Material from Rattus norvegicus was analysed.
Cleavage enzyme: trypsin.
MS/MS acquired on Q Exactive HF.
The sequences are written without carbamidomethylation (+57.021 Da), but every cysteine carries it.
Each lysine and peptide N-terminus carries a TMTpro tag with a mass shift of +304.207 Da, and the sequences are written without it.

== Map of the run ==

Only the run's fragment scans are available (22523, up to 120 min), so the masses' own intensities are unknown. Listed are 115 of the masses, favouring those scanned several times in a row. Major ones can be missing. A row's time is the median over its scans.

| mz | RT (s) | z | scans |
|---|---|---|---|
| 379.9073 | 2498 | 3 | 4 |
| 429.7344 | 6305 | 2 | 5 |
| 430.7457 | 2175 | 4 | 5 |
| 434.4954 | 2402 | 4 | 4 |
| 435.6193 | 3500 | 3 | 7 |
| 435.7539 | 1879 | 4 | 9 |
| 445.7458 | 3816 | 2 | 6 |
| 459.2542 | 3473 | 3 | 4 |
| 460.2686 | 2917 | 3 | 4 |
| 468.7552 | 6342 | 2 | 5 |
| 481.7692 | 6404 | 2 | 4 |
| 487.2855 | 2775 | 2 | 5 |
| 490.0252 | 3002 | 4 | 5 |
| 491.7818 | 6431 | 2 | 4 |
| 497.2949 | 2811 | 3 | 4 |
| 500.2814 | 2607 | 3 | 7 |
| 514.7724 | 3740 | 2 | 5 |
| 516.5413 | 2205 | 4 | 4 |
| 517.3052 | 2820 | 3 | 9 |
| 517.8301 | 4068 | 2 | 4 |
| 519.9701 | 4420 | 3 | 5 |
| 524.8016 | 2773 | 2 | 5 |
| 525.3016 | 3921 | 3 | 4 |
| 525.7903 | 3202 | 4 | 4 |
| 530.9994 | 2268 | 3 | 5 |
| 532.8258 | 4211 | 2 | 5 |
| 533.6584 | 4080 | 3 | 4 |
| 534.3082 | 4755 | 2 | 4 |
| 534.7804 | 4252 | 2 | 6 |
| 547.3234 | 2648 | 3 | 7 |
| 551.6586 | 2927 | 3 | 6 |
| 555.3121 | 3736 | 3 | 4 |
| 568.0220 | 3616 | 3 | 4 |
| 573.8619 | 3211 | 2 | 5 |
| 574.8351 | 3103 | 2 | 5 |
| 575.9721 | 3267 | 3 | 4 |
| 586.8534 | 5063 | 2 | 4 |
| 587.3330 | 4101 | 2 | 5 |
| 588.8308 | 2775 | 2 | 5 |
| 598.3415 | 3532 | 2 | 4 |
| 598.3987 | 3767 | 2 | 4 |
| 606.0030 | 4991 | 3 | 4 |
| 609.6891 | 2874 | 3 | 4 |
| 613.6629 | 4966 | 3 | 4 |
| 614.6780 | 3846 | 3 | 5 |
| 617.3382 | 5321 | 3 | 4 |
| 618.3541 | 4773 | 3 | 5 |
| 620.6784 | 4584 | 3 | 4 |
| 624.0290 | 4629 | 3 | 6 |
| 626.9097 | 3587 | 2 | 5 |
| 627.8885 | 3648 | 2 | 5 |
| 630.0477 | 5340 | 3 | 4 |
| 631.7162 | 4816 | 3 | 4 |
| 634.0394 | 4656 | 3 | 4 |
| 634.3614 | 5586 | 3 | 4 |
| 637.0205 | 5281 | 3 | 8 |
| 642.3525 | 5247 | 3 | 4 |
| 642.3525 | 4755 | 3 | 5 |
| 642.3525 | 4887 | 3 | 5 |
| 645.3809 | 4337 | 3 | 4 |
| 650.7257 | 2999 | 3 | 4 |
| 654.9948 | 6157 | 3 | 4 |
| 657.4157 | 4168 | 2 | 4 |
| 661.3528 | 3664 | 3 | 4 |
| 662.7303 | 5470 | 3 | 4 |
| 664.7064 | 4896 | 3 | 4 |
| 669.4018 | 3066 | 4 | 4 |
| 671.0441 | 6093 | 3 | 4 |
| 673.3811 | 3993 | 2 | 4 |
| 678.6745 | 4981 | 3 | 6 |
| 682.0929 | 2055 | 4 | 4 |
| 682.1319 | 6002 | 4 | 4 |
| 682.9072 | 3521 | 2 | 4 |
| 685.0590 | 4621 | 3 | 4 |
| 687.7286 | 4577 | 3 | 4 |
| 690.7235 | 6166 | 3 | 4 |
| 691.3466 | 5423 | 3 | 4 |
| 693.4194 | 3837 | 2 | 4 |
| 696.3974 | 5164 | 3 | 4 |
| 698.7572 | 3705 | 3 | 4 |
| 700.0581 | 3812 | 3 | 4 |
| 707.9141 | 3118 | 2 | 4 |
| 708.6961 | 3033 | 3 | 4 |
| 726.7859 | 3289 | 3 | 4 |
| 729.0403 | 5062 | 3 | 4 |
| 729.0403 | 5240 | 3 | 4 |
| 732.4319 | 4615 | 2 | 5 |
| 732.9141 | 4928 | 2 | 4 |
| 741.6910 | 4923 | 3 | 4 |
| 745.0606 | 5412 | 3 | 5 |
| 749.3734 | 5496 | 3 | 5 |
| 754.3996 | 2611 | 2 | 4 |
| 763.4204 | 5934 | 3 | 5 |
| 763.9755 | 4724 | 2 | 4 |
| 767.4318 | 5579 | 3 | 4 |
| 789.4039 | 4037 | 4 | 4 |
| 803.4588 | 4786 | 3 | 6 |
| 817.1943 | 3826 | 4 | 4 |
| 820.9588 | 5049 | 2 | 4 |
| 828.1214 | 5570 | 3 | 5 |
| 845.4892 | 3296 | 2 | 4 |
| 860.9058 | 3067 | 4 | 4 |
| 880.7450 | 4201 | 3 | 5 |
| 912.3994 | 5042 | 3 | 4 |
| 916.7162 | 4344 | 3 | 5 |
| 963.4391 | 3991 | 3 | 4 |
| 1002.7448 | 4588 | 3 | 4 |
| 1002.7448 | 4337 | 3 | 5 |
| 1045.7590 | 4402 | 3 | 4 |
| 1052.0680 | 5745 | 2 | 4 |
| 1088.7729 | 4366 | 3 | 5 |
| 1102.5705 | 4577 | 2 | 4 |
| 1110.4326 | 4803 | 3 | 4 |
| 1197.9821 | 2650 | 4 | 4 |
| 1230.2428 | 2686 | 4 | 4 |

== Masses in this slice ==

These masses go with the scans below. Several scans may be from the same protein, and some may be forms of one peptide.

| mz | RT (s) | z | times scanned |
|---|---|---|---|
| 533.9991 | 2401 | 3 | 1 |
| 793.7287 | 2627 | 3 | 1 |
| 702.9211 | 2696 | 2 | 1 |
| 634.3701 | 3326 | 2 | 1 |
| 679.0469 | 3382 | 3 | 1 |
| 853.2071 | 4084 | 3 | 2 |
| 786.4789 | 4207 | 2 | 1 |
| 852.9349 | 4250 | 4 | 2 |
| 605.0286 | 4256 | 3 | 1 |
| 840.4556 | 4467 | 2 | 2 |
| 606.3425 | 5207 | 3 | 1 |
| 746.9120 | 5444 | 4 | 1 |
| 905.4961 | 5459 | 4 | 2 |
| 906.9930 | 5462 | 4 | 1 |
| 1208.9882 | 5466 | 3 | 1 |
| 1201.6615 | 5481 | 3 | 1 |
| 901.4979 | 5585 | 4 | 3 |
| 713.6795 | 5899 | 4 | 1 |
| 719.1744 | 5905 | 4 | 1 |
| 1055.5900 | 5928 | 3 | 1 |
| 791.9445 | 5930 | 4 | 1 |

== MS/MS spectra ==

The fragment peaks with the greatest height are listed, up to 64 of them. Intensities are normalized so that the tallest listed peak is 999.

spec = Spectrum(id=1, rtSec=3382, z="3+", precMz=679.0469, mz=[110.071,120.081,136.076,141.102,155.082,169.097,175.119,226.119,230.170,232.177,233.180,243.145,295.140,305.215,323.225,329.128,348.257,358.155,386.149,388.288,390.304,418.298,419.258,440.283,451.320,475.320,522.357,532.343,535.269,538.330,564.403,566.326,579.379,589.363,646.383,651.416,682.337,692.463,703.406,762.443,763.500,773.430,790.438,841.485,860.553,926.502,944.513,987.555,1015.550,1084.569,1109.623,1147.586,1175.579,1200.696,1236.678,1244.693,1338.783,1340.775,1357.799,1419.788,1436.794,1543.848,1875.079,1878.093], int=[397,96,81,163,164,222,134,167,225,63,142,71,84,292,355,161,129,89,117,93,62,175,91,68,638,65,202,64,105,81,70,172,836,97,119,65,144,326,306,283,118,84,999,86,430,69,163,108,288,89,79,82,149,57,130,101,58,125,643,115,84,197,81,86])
Sequences that fit:
- LGGGGGSPGACPALGAK: 0.99
Peak assignments: 790.438 [b7] | 579.379 [y3] | 451.320 [y1] | 860.553 [y6] | 692.463 [y4] | 703.406 [b6] | 305.215 [cleaved tag] | 1015.550 [b10] | 762.443 [a7] | 169.097 [internal PA] | 522.357 [y2] | 418.298 [b1] | 226.119 [internal PGA] | 155.082 [internal PG] | 141.102 [internal PA-CO] | 944.513 [b9] | 329.128 [internal ACP] | 1175.579 [b11] | 646.383 [b5] | 763.500 [y5] | 386.149 [internal PGAC] | 987.555 [a10] | 589.363 [b4] | 1147.586 [a11] | 926.502 [b9-H2O] | 475.320 [b2] | 532.343 [b3] | 390.304 [a1]

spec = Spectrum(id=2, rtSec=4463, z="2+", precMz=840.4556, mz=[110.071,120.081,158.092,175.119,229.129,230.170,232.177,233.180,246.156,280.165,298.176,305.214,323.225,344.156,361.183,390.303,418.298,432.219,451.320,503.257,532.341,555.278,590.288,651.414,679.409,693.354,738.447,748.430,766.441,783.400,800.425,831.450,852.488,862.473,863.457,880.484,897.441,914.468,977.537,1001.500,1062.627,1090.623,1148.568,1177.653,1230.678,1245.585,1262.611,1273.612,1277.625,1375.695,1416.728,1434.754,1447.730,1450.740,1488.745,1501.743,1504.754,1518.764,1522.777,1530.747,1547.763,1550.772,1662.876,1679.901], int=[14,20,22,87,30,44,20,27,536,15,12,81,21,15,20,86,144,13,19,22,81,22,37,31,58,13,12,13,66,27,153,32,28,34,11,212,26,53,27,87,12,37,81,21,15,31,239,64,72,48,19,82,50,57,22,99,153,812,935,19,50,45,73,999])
Sequences that fit:
- INFSNPLSAADAR: 0.99
Peak assignments: 1679.901 [precursor] | 246.156 [y2] | 1262.611 [y12] | 880.484 [b5] | 800.425 [y8] | 418.298 [b1] | 1001.500 [y10] | 175.119 [y1] | 390.303 [a1] | 1434.754 [b11] | 305.214 [cleaved tag] | 532.341 [b2] | 1148.568 [y11] | 766.441 [b4] | 679.409 [b3] | 914.468 [y9] | 1090.623 [b7] | 590.288 [y6] | 862.473 [b5-H2O] | 831.450 [precursor-H2O++] | 1245.585 [y12-NH3] | 651.414 [a3] | 229.129 [y2-NH3] | 852.488 [a5] | 977.537 [b6] | 783.400 [y8-NH3] | 897.441 [y9-NH3] | 503.257 [y5] | 555.278 [internal PLSAAD] | 158.092 [y1-NH3] | 1177.653 [b8] | 361.183 [y3] | 120.081 [imm F] | 280.165 [internal PLS-H2O] | 1230.678 [b9-H2O] | 344.156 [y3-NH3] | 748.430 [b4-H2O] | 432.219 [y4] | 738.447 [a4] | 1062.627 [a7] | 298.176 [internal PLS] | 863.457 [b5-NH3]

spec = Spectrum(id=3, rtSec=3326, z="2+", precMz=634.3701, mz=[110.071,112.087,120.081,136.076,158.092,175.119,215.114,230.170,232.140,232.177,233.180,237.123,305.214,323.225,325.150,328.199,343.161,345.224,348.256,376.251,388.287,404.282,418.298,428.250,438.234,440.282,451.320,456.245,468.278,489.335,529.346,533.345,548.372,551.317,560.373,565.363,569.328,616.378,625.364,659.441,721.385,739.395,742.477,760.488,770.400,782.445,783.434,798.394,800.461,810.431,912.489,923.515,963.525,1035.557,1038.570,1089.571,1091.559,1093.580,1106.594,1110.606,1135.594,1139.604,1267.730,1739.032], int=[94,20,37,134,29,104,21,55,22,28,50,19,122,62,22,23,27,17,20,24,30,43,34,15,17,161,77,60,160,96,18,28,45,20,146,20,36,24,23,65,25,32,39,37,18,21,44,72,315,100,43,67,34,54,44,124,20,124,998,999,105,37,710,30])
Sequences that fit:
- YPSSALLGR: 0.99
Peak assignments: 1267.730 [precursor] | 800.461 [y8] | 440.282 [a1] | 468.278 [b1] | 136.076 [imm Y] | 305.214 [cleaved tag] | 175.119 [y1] | 810.431 [b5] | 923.515 [b6] | 456.245 [internal PSSAL] | 783.434 [y8-NH3] | 569.328 [internal PSSALL] | 739.395 [b4] | 158.092 [y1-NH3] | 343.161 [internal PSSA] | 721.385 [b4-H2O] | 616.378 [y6] | 328.199 [y3-NH3] | 625.364 [precursor-H2O++] | 232.140 [y2] | 782.445 [y8-H2O] | 215.114 [y2-NH3] | 112.087 [imm R-NH3] | 529.346 [y5] | 345.224 [y3]

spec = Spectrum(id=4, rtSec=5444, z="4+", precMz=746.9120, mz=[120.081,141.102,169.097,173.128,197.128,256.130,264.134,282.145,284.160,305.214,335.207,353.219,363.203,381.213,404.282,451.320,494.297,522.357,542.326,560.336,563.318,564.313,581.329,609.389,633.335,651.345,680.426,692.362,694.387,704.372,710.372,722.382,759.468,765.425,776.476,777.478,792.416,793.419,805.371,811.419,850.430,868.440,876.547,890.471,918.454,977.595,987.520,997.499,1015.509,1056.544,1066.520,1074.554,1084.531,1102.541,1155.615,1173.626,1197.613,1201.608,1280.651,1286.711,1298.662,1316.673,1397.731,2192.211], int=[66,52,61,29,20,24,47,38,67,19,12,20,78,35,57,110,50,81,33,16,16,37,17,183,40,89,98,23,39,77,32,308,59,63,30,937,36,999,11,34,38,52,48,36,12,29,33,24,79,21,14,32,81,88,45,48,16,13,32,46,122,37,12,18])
Sequences that fit:
- VCSAAPPSVLSETGFSLTVPASAK: 0.99
Peak assignments: 793.419 [b5] | 777.478 [y5] | 722.382 [b4] | 609.389 [y3] | 451.320 [y1] | 680.426 [y4] | 651.345 [b3] | 522.357 [y2] | 704.372 [b4-H2O] | 284.160 [internal PSV] | 120.081 [imm F] | 765.425 [a5] | 169.097 [internal AP] | 759.468 [y5-H2O] | 404.282 [b1] | 141.102 [internal AP-CO] | 494.297 [internal PPSVL] | 1173.626 [b9] | 876.547 [y6] | 264.134 [internal PPS-H2O] | 1286.711 [b10] | 1155.615 [b9-H2O] | 633.335 [b3-H2O] | 694.387 [a4] | 282.145 [internal PPS] | 564.313 [b2] | 890.471 [b6] | 381.213 [internal PPSV] | 987.520 [b7] | 1074.554 [b8] | 977.595 [y7] | 256.130 [internal PAS] | 1056.544 [b8-H2O] | 197.128 [internal VP] | 305.214 [cleaved tag] | 2192.211 [y19] | 581.329 [internal PPSVLS]

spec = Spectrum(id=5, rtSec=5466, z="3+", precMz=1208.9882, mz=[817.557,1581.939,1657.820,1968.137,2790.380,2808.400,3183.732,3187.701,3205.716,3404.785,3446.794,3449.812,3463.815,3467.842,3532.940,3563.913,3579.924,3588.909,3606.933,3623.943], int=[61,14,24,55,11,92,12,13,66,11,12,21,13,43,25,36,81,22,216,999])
Sequences that fit:
- DGSASGTTLLEALDCILPPTRPTDKPLR, carrying a sodium ion in place of a proton (+21.982 Da) at an undetermined site: 0.40
Peak assignments: 2808.400 [b24] | 3205.716 [y27] | 817.557 [y4] | 1968.137 [y14] | 1657.820 [b14] | 1581.939 [y11] | 3187.701 [y27-H2O] | 2790.380 [b24-H2O]

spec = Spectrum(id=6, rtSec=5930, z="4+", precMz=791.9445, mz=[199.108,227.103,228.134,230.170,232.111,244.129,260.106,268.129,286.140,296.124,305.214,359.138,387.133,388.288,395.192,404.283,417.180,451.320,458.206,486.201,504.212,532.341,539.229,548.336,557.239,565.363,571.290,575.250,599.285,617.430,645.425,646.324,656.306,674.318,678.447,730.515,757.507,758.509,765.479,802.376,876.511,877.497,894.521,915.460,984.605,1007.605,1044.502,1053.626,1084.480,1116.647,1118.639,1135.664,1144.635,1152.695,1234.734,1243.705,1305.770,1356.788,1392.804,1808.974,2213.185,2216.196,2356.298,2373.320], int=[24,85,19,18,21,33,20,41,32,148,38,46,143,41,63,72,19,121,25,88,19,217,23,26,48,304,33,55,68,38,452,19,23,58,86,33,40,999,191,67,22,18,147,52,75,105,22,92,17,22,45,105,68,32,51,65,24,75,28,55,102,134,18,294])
Sequences that fit:
- VQILPECVLPSTMSAVQLESLNK: 0.99
Peak assignments: 758.509 [b4] | 645.425 [b3] | 565.363 [y2] | 532.341 [b2] | 765.479 [y4] | 894.521 [y5] | 387.133 [internal PEC] | 451.320 [y1] | 1007.605 [y6] | 1135.664 [y7] | 486.201 [internal PECV] | 678.447 [y3] | 227.103 [internal PE] | 984.605 [b6] | 1356.788 [b9] | 404.283 [b1] | 1144.635 [b7] | 599.285 [internal PECVL] | 1243.705 [b8] | 575.250 [internal PSTMSA] | 1808.974 [y14] | 1234.734 [y8] | 1118.639 [y7-NH3] | 268.129 [internal PST-H2O] | 305.214 [cleaved tag] | 617.430 [a3] | 730.515 [a4] | 286.140 [internal PST] | 1392.804 [y10] | 548.336 [y2-NH3] | 199.108 [internal PE-CO] | 1305.770 [y9] | 876.511 [y5-H2O] | 1116.647 [a7] | 232.111 [internal CV-CO] | 260.106 [internal CV] | 417.180 [internal PSTM] | 504.212 [internal PSTMS] | 228.134 [internal VQ] | 877.497 [y5-NH3]

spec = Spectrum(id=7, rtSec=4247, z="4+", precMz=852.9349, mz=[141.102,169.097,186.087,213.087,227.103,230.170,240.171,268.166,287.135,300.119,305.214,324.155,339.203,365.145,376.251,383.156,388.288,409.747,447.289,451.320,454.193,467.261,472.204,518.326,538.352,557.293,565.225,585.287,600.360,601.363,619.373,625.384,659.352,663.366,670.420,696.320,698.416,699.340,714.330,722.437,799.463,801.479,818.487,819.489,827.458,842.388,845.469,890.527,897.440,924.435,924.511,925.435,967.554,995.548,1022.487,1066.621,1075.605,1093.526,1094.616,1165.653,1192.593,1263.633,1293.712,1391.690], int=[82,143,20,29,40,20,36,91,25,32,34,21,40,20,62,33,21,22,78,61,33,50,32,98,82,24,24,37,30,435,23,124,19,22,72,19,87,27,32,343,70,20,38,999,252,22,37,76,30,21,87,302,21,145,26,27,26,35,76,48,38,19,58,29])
Sequences that fit:
- AAAT(ph)PEPAVAQPDSTALEGATGQAPPSSK: 0.98
Peak assignments: 819.489 [y5] | 601.363 [b4-H3PO4] | 722.437 [y4] | 925.435 [b6] | 827.458 [b6-H3PO4] | 995.548 [b8-H3PO4] | 169.097 [internal PA] | 625.384 [y3] | 518.326 [b3] | 268.166 [internal PAV] | 924.511 [b7-H3PO4] | 698.416 [b5-H3PO4] | 538.352 [y2] | 141.102 [internal PA-CO] | 447.289 [b2] | 1094.616 [b9-H3PO4] | 890.527 [y6] | 376.251 [b1] | 451.320 [y1] | 1293.712 [b11-H3PO4] | 467.261 [internal PAVAQ] | 1165.653 [b10-H3PO4] | 339.203 [internal PAVA] | 227.103 [internal PE] | 1192.593 [b9] | 585.287 [internal PDSTAL] | 1093.526 [b8] | 305.214 [cleaved tag] | 472.204 [internal PDSTA] | 300.119 [internal PDS] | 897.440 [a6] | 213.087 [internal PD] | 1391.690 [b11] | 699.340 [b4] | 1022.487 [b7] | 1075.605 [y8] | 287.135 [internal TGQ] | 324.155 [internal PEP] | 801.479 [y5-H2O] | 186.087 [internal GQ] | 1263.633 [b10]

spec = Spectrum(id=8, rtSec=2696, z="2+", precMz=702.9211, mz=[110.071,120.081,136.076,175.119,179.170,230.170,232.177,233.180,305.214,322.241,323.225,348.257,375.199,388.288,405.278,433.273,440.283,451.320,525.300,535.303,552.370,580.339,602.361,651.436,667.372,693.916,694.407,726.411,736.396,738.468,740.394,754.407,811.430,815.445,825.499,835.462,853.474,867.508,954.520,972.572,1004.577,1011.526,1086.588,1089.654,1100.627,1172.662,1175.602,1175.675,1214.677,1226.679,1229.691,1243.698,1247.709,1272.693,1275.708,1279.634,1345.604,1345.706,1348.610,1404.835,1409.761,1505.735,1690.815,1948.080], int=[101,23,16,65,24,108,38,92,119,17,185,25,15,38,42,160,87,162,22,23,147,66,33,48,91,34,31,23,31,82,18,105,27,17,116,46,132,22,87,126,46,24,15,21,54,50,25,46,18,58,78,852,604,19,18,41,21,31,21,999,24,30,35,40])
Sequences that fit:
- QFSSVTK: 0.99
Peak assignments: 1404.835 [precursor] | 451.320 [y1] | 433.273 [b1] | 552.370 [y2] | 853.474 [b5] | 972.572 [y6] | 305.214 [cleaved tag] | 825.499 [y5] | 754.407 [b4] | 667.372 [b3] | 954.520 [b6] | 738.468 [y4] | 580.339 [b2] | 651.436 [y3] | 835.462 [b5-H2O] | 405.278 [a1] | 693.916 [precursor-H2O++] | 694.407 [precursor-NH3++] | 736.396 [b4-H2O] | 726.411 [a4] | 120.081 [imm F]

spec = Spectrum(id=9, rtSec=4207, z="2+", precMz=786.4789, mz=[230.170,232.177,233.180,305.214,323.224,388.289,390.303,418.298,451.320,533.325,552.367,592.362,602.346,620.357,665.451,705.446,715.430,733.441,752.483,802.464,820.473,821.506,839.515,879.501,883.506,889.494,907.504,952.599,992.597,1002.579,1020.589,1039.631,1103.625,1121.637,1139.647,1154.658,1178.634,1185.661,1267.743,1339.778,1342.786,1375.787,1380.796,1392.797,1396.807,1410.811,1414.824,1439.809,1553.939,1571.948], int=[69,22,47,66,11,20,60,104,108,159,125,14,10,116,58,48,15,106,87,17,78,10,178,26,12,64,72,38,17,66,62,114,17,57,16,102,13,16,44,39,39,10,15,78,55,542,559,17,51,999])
Sequences that fit:
- IDSISSLTK: 0.99
Peak assignments: 1571.948 [precursor] | 839.515 [y5] | 533.325 [b2] | 552.367 [y2] | 620.357 [b3] | 1039.631 [y7] | 451.320 [y1] | 733.441 [b4] | 418.298 [b1] | 1154.658 [y8] | 752.483 [y4] | 820.473 [b5] | 907.504 [b6] | 305.214 [cleaved tag] | 1002.579 [b7-H2O] | 889.494 [b6-H2O] | 1020.589 [b7] | 390.303 [a1] | 665.451 [y3] | 1121.637 [b8] | 705.446 [a4] | 952.599 [y6] | 992.597 [a7] | 802.464 [b5-H2O] | 1103.625 [b8-H2O] | 715.430 [b4-H2O] | 592.362 [a3] | 602.346 [b3-H2O] | 821.506 [y5-H2O]

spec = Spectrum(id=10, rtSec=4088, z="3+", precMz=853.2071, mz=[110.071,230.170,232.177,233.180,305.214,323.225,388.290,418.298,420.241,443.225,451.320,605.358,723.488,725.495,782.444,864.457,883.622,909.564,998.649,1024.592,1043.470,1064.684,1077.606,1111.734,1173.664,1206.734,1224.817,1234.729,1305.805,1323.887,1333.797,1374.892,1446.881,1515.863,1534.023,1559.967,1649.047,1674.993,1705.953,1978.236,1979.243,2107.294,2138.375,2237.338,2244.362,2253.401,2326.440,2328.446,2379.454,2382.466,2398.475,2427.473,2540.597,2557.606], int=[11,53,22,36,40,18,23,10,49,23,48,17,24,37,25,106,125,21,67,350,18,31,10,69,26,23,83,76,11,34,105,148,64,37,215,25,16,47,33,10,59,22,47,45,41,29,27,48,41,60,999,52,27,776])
Sequences that fit:
- DGKDPLVLLDKK: 0.99
Peak assignments: 2557.606 [precursor] | 1024.592 [b4] | 1534.023 [y8] | 883.622 [y2] | 1333.797 [b7] | 1224.817 [y5] | 1234.729 [b6] | 1111.734 [y4] | 998.649 [y3] | 1446.881 [b8] | 420.241 [b1] | 451.320 [y1] | 2138.375 [y11] | 1674.993 [b10] | 305.214 [cleaved tag] | 1323.887 [y6] | 1559.967 [b9] | 1206.734 [a6] | 2107.294 [b11] | 909.564 [b3] | 605.358 [internal GKD] | 1649.047 [y9] | 1305.805 [a7]

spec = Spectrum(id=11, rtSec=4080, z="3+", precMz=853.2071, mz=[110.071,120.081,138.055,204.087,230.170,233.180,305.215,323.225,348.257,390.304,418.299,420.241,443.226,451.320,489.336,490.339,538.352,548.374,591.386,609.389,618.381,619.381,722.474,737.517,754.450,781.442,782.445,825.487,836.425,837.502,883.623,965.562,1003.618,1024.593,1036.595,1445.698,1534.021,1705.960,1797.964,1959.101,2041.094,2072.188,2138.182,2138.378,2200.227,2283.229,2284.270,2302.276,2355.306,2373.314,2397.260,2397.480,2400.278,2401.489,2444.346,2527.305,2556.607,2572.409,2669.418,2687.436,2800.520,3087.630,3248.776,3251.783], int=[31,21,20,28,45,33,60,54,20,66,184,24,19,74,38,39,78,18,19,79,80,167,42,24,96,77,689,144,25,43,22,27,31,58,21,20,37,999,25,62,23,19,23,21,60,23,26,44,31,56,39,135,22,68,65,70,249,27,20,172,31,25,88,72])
Same precursor as scan 10 and at about the same time. The peaks in common include that scan's b1, b4, y1, y2, y8 and y11.
Sequences that fit:
- DGKDPLVLLDKK: 0.90
Peak assignments: 451.320 [y1] | 305.215 [cleaved tag] | 1024.593 [b4] | 1534.021 [y8] | 420.241 [b1] | 883.623 [y2] | 2138.378 [y11]

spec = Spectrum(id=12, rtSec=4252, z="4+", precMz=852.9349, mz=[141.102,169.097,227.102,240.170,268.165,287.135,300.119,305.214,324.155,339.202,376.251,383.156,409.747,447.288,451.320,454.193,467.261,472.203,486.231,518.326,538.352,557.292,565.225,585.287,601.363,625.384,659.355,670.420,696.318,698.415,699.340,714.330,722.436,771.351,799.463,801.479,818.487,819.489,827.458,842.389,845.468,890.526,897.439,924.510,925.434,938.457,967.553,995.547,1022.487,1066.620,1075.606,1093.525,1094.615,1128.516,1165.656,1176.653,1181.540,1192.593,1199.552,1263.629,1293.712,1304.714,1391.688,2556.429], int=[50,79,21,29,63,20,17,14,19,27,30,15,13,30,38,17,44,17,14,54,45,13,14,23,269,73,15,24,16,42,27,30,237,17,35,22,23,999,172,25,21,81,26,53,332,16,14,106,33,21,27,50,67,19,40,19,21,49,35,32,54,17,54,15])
Same precursor as scan 7 and at about the same time. Shared peaks include scan 7's b11, y1, y2, y3, y4, y5, y6 and y8.
Sequences that fit:
- AAAT(ph)PEPAVAQPDSTALEGATGQAPPSSK: 0.99
Peak assignments: 819.489 [y5] | 925.434 [b6] | 601.363 [b4-H3PO4] | 722.436 [y4] | 827.458 [b6-H3PO4] | 995.547 [b8-H3PO4] | 890.526 [y6] | 169.097 [internal PA] | 625.384 [y3] | 1094.615 [b9-H3PO4] | 268.165 [internal PAV] | 1293.712 [b11-H3PO4] | 1391.688 [b11] | 518.326 [b3] | 924.510 [b7-H3PO4] | 1093.525 [b8] | 141.102 [internal PA-CO] | 1192.593 [b9] | 538.352 [y2] | 467.261 [internal PAVAQ] | 698.415 [b5-H3PO4] | 1165.656 [b10-H3PO4] | 451.320 [y1] | 1022.487 [b7] | 1263.629 [b10] | 447.288 [b2] | 376.251 [b1] | 339.202 [internal PAVA] | 1075.606 [y8] | 699.340 [b4] | 897.439 [a6] | 585.287 [internal PDSTAL] | 801.479 [y5-H2O] | 227.102 [internal PE] | 287.135 [internal TGQ] | 324.155 [internal PEP] | 1176.653 [y9] | 1304.714 [y11] | 472.203 [internal PDSTA] | 300.119 [internal PDS] | 305.214 [cleaved tag]

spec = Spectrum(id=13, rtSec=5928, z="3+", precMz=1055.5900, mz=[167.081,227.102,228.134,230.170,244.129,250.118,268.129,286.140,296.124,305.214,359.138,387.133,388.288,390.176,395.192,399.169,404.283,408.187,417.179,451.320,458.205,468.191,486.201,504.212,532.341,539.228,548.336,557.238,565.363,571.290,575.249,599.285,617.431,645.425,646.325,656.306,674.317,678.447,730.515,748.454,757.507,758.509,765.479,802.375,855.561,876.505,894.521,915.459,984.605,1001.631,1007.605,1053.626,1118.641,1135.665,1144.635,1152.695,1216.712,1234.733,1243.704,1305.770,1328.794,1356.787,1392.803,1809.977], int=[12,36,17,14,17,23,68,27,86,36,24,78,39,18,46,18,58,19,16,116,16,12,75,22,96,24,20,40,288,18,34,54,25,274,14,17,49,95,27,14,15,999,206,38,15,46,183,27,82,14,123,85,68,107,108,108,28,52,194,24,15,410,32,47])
The same neutral mass as scan 6, in a different charge state and at about the same time. Recurring here: scan 6's y3, y4, y5, y6, y7, y8, y9 and y10.
Sequences that fit:
- VQILPECVLPSTMSAVQLESLNK: 0.99
Peak assignments: 758.509 [b4] | 1356.787 [b9] | 565.363 [y2] | 645.425 [b3] | 765.479 [y4] | 1243.704 [b8] | 894.521 [y5] | 1007.605 [y6] | 451.320 [y1] | 1144.635 [b7] | 1135.665 [y7] | 532.341 [b2] | 678.447 [y3] | 984.605 [b6] | 387.133 [internal PEC] | 486.201 [internal PECV] | 268.129 [internal PST-H2O] | 1118.641 [y7-NH3] | 404.283 [b1] | 599.285 [internal PECVL] | 1234.733 [y8] | 876.505 [y5-H2O] | 305.214 [cleaved tag] | 227.102 [internal PE] | 575.249 [internal PSTMSA] | 1392.803 [y10] | 1216.712 [y8-H2O] | 730.515 [a4] | 286.140 [internal PST] | 617.431 [a3] | 1305.770 [y9] | 504.212 [internal PSTMS] | 548.336 [y2-NH3] | 228.134 [internal VQ] | 417.179 [internal PSTM] | 855.561 [b5] | 1328.794 [a9] | 748.454 [y4-NH3]

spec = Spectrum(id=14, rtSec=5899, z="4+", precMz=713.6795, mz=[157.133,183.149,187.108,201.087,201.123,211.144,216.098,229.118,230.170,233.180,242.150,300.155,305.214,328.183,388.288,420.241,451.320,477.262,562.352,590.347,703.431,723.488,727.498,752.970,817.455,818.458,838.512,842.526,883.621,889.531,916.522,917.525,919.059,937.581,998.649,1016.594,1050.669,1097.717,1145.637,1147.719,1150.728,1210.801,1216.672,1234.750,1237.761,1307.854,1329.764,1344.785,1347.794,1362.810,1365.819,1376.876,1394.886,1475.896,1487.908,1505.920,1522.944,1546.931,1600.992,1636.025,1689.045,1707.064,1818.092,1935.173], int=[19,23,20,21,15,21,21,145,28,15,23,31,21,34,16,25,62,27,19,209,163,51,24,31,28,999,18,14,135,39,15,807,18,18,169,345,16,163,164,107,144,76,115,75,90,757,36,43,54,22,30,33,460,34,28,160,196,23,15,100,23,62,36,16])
Sequences that fit:
- DGLLDVVEALQSPLVDKK: 0.99
Peak assignments: 818.458 [b5] | 917.525 [b6] | 1307.854 [y6] | 1394.886 [y7] | 1016.594 [b7] | 590.347 [b3] | 1522.944 [y8] | 998.649 [y3] | 1145.637 [b8] | 703.431 [b4] | 1097.717 [y4] | 1505.920 [y8-NH3] | 229.118 [internal LD] | 883.621 [y2] | 1216.672 [b9] | 1636.025 [y9] | 1210.801 [y5] | 451.320 [y1] | 1707.064 [y10] | 889.531 [a6] | 1329.764 [b10] | 1818.092 [y11-H2O] | 1376.876 [y7-H2O] | 300.155 [internal VEA] | 752.970 [y8-H2O++] | 477.262 [b2] | 420.241 [b1] | 242.150 [internal LQ] | 183.149 [internal PL-CO] | 1689.045 [y10-H2O] | 216.098 [internal QS] | 201.087 [internal EA] | 211.144 [internal PL] | 305.214 [cleaved tag] | 562.352 [a3] | 1935.173 [y12] | 201.123 [internal LD-CO]

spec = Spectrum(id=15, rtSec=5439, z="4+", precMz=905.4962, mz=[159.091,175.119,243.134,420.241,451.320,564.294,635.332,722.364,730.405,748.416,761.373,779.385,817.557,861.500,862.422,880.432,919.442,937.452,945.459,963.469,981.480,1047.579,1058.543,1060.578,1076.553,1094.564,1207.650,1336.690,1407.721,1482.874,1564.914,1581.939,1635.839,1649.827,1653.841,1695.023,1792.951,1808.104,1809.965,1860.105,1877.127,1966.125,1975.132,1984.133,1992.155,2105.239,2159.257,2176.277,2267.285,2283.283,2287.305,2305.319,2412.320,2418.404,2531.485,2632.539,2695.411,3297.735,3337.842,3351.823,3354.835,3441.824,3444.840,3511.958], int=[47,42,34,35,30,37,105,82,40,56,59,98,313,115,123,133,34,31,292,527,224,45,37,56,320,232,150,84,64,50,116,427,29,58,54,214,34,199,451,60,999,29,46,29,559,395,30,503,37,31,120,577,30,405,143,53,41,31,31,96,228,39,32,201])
Sequences that fit: unassigned

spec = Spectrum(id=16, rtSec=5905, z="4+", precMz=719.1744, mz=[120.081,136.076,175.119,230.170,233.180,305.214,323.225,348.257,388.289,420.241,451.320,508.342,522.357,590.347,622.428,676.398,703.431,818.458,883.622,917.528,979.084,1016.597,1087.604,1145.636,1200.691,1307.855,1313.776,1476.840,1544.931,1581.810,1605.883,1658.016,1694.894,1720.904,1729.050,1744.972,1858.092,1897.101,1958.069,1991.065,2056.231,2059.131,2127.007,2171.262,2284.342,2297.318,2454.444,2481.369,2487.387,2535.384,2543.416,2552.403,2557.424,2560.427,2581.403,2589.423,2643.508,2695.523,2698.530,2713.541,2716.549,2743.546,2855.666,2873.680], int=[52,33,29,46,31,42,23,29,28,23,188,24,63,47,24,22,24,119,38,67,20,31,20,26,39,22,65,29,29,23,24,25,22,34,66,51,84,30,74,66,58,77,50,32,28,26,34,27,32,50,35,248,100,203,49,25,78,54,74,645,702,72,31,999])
Relative to scan 14, this peptide measures about 21.98 Da heavier. Shared peaks include that scan's b3, b4, b5, b6, b7, b8, y1 and y2. Moved by the same mass: scan 14's y8 to 1544.931, y9 to 1658.016, y10 to 1729.050.
Sequences that fit:
- DGLLDVVEALQSPLVDKK, carrying a sodium ion in place of a proton (+21.982 Da) at an undetermined site: 0.90
Peak assignments: 2873.680 [precursor] | 451.320 [y1] | 818.458 [b5] | 1858.092 [y11] | 917.528 [b6] | 1991.065 [b16] | 1729.050 [y10] | 2056.231 [y13] | 590.347 [b3] | 305.214 [cleaved tag] | 883.622 [y2] | 2454.444 [y17] | 2171.262 [y14] | 1016.597 [b7] | 1544.931 [y8] | 2284.342 [y15] | 1145.636 [b8] | 1658.016 [y9] | 703.431 [b4] | 420.241 [b1] | 979.084 [y12++]

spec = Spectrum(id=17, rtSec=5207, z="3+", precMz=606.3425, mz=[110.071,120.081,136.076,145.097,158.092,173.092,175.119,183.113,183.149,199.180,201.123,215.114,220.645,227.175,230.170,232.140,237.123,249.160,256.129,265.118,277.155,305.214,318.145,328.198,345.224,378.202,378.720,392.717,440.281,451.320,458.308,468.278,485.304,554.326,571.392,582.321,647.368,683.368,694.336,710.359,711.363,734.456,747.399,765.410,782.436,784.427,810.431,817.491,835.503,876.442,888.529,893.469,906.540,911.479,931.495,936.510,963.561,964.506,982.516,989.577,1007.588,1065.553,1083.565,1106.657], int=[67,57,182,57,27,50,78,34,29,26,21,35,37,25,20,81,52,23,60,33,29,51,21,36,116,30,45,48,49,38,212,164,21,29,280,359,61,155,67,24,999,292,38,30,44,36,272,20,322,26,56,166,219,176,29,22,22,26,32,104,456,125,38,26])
Sequences that fit:
- YNEVTATYLLLGR: 0.99
Peak assignments: 711.363 [b3] | 1007.588 [y9] | 582.321 [b2] | 835.503 [y7] | 734.456 [y6] | 571.392 [y5] | 810.431 [b4] | 906.540 [y8] | 458.308 [y4] | 136.076 [imm Y] | 911.479 [b5] | 893.469 [b5-H2O] | 468.278 [b1] | 683.368 [a3] | 1065.553 [b7-H2O] | 345.224 [y3] | 989.577 [y9-H2O] | 232.140 [y2] | 175.119 [y1] | 694.336 [b3-NH3] | 145.097 [internal TA-CO] | 888.529 [y8-H2O] | 237.123 [internal TY-CO] | 305.214 [cleaved tag] | 173.092 [internal TA] | 440.281 [a1] | 782.436 [a4] | 1083.565 [b7] | 328.198 [y3-NH3] | 215.114 [y2-NH3] | 183.113 [internal VT-H2O] | 265.118 [internal TY] | 982.516 [b6] | 378.202 [internal TYL] | 277.155 [internal YL] | 554.326 [a2] | 158.092 [y1-NH3] | 1106.657 [y10] | 964.506 [b6-H2O] | 199.180 [internal LL-CO] | 227.175 [internal LL] | 249.160 [internal YL-CO] | 201.123 [internal VT] | 817.491 [y7-H2O]

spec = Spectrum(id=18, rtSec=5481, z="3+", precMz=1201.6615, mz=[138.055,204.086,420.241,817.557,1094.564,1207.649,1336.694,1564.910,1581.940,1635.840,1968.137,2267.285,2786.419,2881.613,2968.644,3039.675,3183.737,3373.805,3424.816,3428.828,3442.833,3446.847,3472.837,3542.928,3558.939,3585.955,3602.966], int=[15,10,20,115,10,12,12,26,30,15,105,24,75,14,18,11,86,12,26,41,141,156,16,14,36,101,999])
Sequences that fit:
- DGSASGTTLLEALDCILPPTRPTDKPLR: 0.90
Peak assignments: 3602.966 [precursor] | 817.557 [y4] | 1968.137 [y14] | 3183.737 [y27] | 2786.419 [b24] | 1581.940 [y11] | 1564.910 [y11-NH3] | 2267.285 [y17] | 420.241 [b1] | 2968.644 [y24] | 1635.840 [b14] | 2881.613 [y23] | 1336.694 [b11] | 1207.649 [b10] | 3039.675 [y25] | 1094.564 [b9]

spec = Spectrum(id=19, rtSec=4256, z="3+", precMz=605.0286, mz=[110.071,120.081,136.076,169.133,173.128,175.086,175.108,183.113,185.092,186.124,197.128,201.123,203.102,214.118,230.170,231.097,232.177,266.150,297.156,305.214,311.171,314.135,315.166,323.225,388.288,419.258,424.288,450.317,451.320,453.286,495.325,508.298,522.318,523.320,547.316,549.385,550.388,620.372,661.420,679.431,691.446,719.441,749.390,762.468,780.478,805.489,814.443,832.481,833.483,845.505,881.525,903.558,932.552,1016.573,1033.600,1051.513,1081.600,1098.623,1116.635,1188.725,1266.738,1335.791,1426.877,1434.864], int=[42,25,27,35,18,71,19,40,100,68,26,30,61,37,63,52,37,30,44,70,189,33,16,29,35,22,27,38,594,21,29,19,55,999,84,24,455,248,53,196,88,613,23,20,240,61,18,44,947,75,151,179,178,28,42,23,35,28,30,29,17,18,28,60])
Sequences that fit:
- FAPVNVTTEVK: 0.99
Peak assignments: 523.320 [b2] | 833.483 [b5] | 719.441 [b4] | 451.320 [y1] | 550.388 [y2] | 620.372 [b3] | 780.478 [y4] | 679.431 [y3] | 311.171 [internal PVN] | 932.552 [b6] | 881.525 [y5] | 185.092 [internal TT-H2O] | 691.446 [a4] | 305.214 [cleaved tag] | 186.124 [internal VN-CO] | 805.489 [a5] | 203.102 [internal TT] | 661.420 [y3-H2O] | 231.097 [internal TE] | 297.156 [internal NVT-H2O] | 1033.600 [b7] | 183.113 [internal VT-H2O] | 214.118 [internal VN] | 169.133 [internal PV-CO] | 1116.635 [b8-H2O] | 201.123 [internal VT] | 495.325 [a2] | 1016.573 [b7-NH3] | 424.288 [a1] | 197.128 [internal PV] | 120.081 [imm F] | 762.468 [y4-H2O] | 175.108 [internal TT-CO] | 173.128 [internal VT-CO] | 315.166 [internal NVT]

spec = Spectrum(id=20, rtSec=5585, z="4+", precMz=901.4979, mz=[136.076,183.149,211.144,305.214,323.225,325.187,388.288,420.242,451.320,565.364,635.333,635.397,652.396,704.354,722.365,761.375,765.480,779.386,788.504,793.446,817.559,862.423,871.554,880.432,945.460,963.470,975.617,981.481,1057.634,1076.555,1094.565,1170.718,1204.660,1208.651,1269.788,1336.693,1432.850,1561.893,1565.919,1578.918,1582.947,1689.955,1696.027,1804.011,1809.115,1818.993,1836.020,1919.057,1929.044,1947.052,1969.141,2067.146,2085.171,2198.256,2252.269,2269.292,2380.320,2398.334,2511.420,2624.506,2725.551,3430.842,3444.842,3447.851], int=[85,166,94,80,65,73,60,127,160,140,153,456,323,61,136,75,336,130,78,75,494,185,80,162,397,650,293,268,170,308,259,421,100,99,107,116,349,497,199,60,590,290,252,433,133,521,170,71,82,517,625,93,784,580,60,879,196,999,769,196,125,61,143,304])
Same neutral mass as scan 18, in a different charge state, but 2 min later. The peaks in common include that scan's b1, b9, b11 and y4.
Sequences that fit:
- DGSASGTTLLEALDCILPPTRPTDKPLR: 0.90
Peak assignments: 963.470 [b8-H2O] | 817.559 [y4] | 1076.555 [b9-H2O] | 981.481 [b8] | 1094.565 [b9] | 862.423 [b7-H2O] | 880.432 [b7] | 635.333 [b4] | 722.365 [b5] | 779.386 [b6] | 420.242 [b1] | 1336.693 [b11] | 305.214 [cleaved tag] | 761.375 [b6-H2O] | 704.354 [b5-H2O]

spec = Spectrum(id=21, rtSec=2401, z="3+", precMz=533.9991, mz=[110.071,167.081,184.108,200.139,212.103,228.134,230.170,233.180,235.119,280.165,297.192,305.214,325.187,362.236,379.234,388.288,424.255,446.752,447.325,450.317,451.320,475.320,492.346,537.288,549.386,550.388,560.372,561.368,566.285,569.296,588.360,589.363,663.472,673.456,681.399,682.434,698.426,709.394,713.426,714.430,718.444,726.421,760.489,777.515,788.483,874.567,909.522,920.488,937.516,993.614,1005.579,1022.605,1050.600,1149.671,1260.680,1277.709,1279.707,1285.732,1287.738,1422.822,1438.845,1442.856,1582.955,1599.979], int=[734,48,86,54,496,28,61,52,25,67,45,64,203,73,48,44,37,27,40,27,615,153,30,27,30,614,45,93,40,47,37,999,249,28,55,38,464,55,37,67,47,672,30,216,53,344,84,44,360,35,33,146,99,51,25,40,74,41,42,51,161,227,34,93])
Sequences that fit:
- GLNHPNIVK: 0.99
Peak assignments: 589.363 [b3] | 110.071 [imm H] | 726.421 [b4] | 451.320 [y1] | 550.388 [y2] | 212.103 [internal PN] | 698.426 [a4] | 937.516 [b6] | 874.567 [y5] | 663.472 [y3] | 777.515 [y4] | 325.187 [internal PNI] | 475.320 [b2] | 1022.605 [a7] | 1050.600 [b7] | 561.368 [a3] | 1599.979 [precursor] | 184.108 [internal PN-CO] | 909.522 [a6] | 362.236 [b1] | 305.214 [cleaved tag] | 709.394 [b4-NH3] | 200.139 [internal LN-CO] | 1149.671 [b8] | 920.488 [b6-NH3] | 447.325 [a2] | 424.255 [internal PNIV] | 760.489 [y4-NH3] | 228.134 [internal LN] | 235.119 [internal HP]

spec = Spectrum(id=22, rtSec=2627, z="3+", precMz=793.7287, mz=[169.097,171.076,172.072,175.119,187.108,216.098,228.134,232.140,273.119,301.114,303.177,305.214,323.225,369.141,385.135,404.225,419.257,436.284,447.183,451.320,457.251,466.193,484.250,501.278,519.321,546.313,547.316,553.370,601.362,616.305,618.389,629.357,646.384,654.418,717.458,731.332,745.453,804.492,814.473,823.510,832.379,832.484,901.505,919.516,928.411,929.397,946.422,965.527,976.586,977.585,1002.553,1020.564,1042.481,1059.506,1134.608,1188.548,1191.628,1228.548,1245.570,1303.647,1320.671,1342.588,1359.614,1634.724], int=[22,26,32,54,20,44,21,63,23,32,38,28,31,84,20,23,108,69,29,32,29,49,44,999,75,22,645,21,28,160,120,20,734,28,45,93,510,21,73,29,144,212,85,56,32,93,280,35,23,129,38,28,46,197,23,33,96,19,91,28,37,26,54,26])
Sequences that fit:
- NQVVSSTNGELNTDDPTAGR: 0.99
Peak assignments: 501.278 [y5] | 646.384 [b3] | 547.316 [b2] | 745.453 [b4] | 946.422 [y9] | 832.484 [b5] | 1059.506 [y10] | 616.305 [y6] | 832.379 [y8] | 618.389 [a3] | 419.257 [b1] | 1191.628 [b9] | 929.397 [y9-NH3] | 731.332 [y7] | 1245.570 [y12] | 901.505 [b6-H2O] | 519.321 [a2] | 814.473 [b5-H2O] | 232.140 [y2] | 919.516 [b6] | 1359.614 [y13] | 175.119 [y1] | 1042.481 [y10-NH3] | 717.458 [a4] | 216.098 [internal TN] | 484.250 [y5-NH3] | 1002.553 [b7-H2O] | 303.177 [y3] | 1320.671 [b10] | 1188.548 [y11] | 928.411 [y9-H2O] | 172.072 [internal NG] | 301.114 [internal NGE] | 1020.564 [b7] | 1303.647 [b10-NH3] | 305.214 [cleaved tag] | 1634.724 [y16] | 1342.588 [y13-NH3] | 1134.608 [b8] | 273.119 [internal TNG] | 404.225 [y4] | 169.097 [internal VS-H2O] | 804.492 [a5] | 228.134 [internal QV] | 629.357 [b3-NH3] | 187.108 [internal VS] | 1228.548 [y12-NH3]

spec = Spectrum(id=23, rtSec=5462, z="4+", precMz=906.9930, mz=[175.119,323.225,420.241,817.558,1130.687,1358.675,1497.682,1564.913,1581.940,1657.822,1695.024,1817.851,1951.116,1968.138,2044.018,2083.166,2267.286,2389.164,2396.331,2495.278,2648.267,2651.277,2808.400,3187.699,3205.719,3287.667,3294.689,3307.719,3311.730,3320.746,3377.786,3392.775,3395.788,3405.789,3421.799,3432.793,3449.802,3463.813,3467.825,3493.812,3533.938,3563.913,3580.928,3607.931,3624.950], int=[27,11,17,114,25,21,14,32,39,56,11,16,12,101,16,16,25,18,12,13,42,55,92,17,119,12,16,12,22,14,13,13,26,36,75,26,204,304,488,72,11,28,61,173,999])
Sequences that fit:
- DGSASGTTLLEALDCILPPTRPTDKPLR + a sodium ion in place of a proton (+21.982 Da) (site open): 0.40
Peak assignments: 3624.950 [precursor] | 3205.719 [y27] | 817.558 [y4] | 1968.138 [y14] | 2808.400 [b24] | 1657.822 [b14] | 1581.940 [y11] | 1564.913 [y11-NH3] | 175.119 [y1] | 1130.687 [y7] | 2267.286 [y17] | 1358.675 [b11] | 3187.699 [y27-H2O] | 420.241 [b1] | 1817.851 [b15] | 2044.018 [b17] | 2083.166 [y15] | 3320.746 [b26-NH3] | 2495.278 [b21] | 1951.116 [y14-NH3] | 1695.024 [y12]

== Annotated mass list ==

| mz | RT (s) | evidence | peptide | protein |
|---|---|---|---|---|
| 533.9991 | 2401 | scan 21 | GLNHPNIVK | Mark4 |
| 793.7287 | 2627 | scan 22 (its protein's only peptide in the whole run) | NQVVSSTNGELNTDDPTAGR | Csnk1g3 (rests on one peptide) |
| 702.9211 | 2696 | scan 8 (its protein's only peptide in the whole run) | QFSSVTK | Stat1 (rests on one peptide) |
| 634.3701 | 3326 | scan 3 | YPSSALLGR | Rtn3 |
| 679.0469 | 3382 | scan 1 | LGGGGGSPGACPALGAK | Rtn3 |
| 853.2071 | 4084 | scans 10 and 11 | DGKDPLVLLDKK | Rtn3 |
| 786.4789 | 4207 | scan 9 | IDSISSLTK | Rtn3 |
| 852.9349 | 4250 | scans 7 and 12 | AAAT(ph)PEPAVAQPDSTALEGATGQAPPSSK | Camkv |
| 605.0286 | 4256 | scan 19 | FAPVNVTTEVK | Eef1a1 |
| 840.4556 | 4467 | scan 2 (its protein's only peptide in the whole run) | INFSNPLSAADAR | Rcan1 (rests on one peptide) |
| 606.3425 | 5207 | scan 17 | YNEVTATYLLLGR | Mark4 |
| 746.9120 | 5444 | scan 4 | VCSAAPPSVLSETGFSLTVPASAK | Rtn3 |
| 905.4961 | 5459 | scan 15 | no label | - |
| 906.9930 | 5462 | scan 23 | DGSASGTTLLEALDCILPPTRPTDKPLR plus a sodium ion in place of a proton (+21.982 Da), site not determined (only a guess) | Eef1a1, if the peptide is right |
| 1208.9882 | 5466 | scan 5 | DGSASGTTLLEALDCILPPTRPTDKPLR with a sodium ion in place of a proton (+21.982 Da); the site is not settled (only a guess) | Eef1a1, if the peptide is right |
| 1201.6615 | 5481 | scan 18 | DGSASGTTLLEALDCILPPTRPTDKPLR | Eef1a1 |
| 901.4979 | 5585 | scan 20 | DGSASGTTLLEALDCILPPTRPTDKPLR | Eef1a1 |
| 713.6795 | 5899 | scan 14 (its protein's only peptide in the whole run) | DGLLDVVEALQSPLVDKK | Acot2 (rests on one peptide) |
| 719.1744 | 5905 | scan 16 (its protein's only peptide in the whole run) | DGLLDVVEALQSPLVDKK + a sodium ion in place of a proton (+21.982 Da) (site open) | Acot2 (rests on one peptide) |
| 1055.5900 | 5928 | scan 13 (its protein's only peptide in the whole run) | VQILPECVLPSTMSAVQLESLNK | Crbn (rests on one peptide) |
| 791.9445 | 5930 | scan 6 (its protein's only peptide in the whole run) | VQILPECVLPSTMSAVQLESLNK | Crbn (rests on one peptide) |

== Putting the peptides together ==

- Scans 1, 3, 4, 9, 10 and 11: 5 peptides of Reticulon-3 (Rtn3, Q6RJR6). These scans cover residues 25-41, 96-107, 271-279, 537-560 and 726-734 of its 940 residues.
- Scans 17 and 21: 2 peptides of non-specific serine/threonine protein kinase (Mark4, A0A0G2JTD8). These scans cover residues 112-120 and 357-369 of its 692 residues.
- Scans 18, 19 and 20: 2 peptides of Elongation factor 1-alpha 1 (Eef1a1, P62630). These scans cover residues 220-247 and 280-290 of its 462 residues. Scans 5 and 23 may belong here too.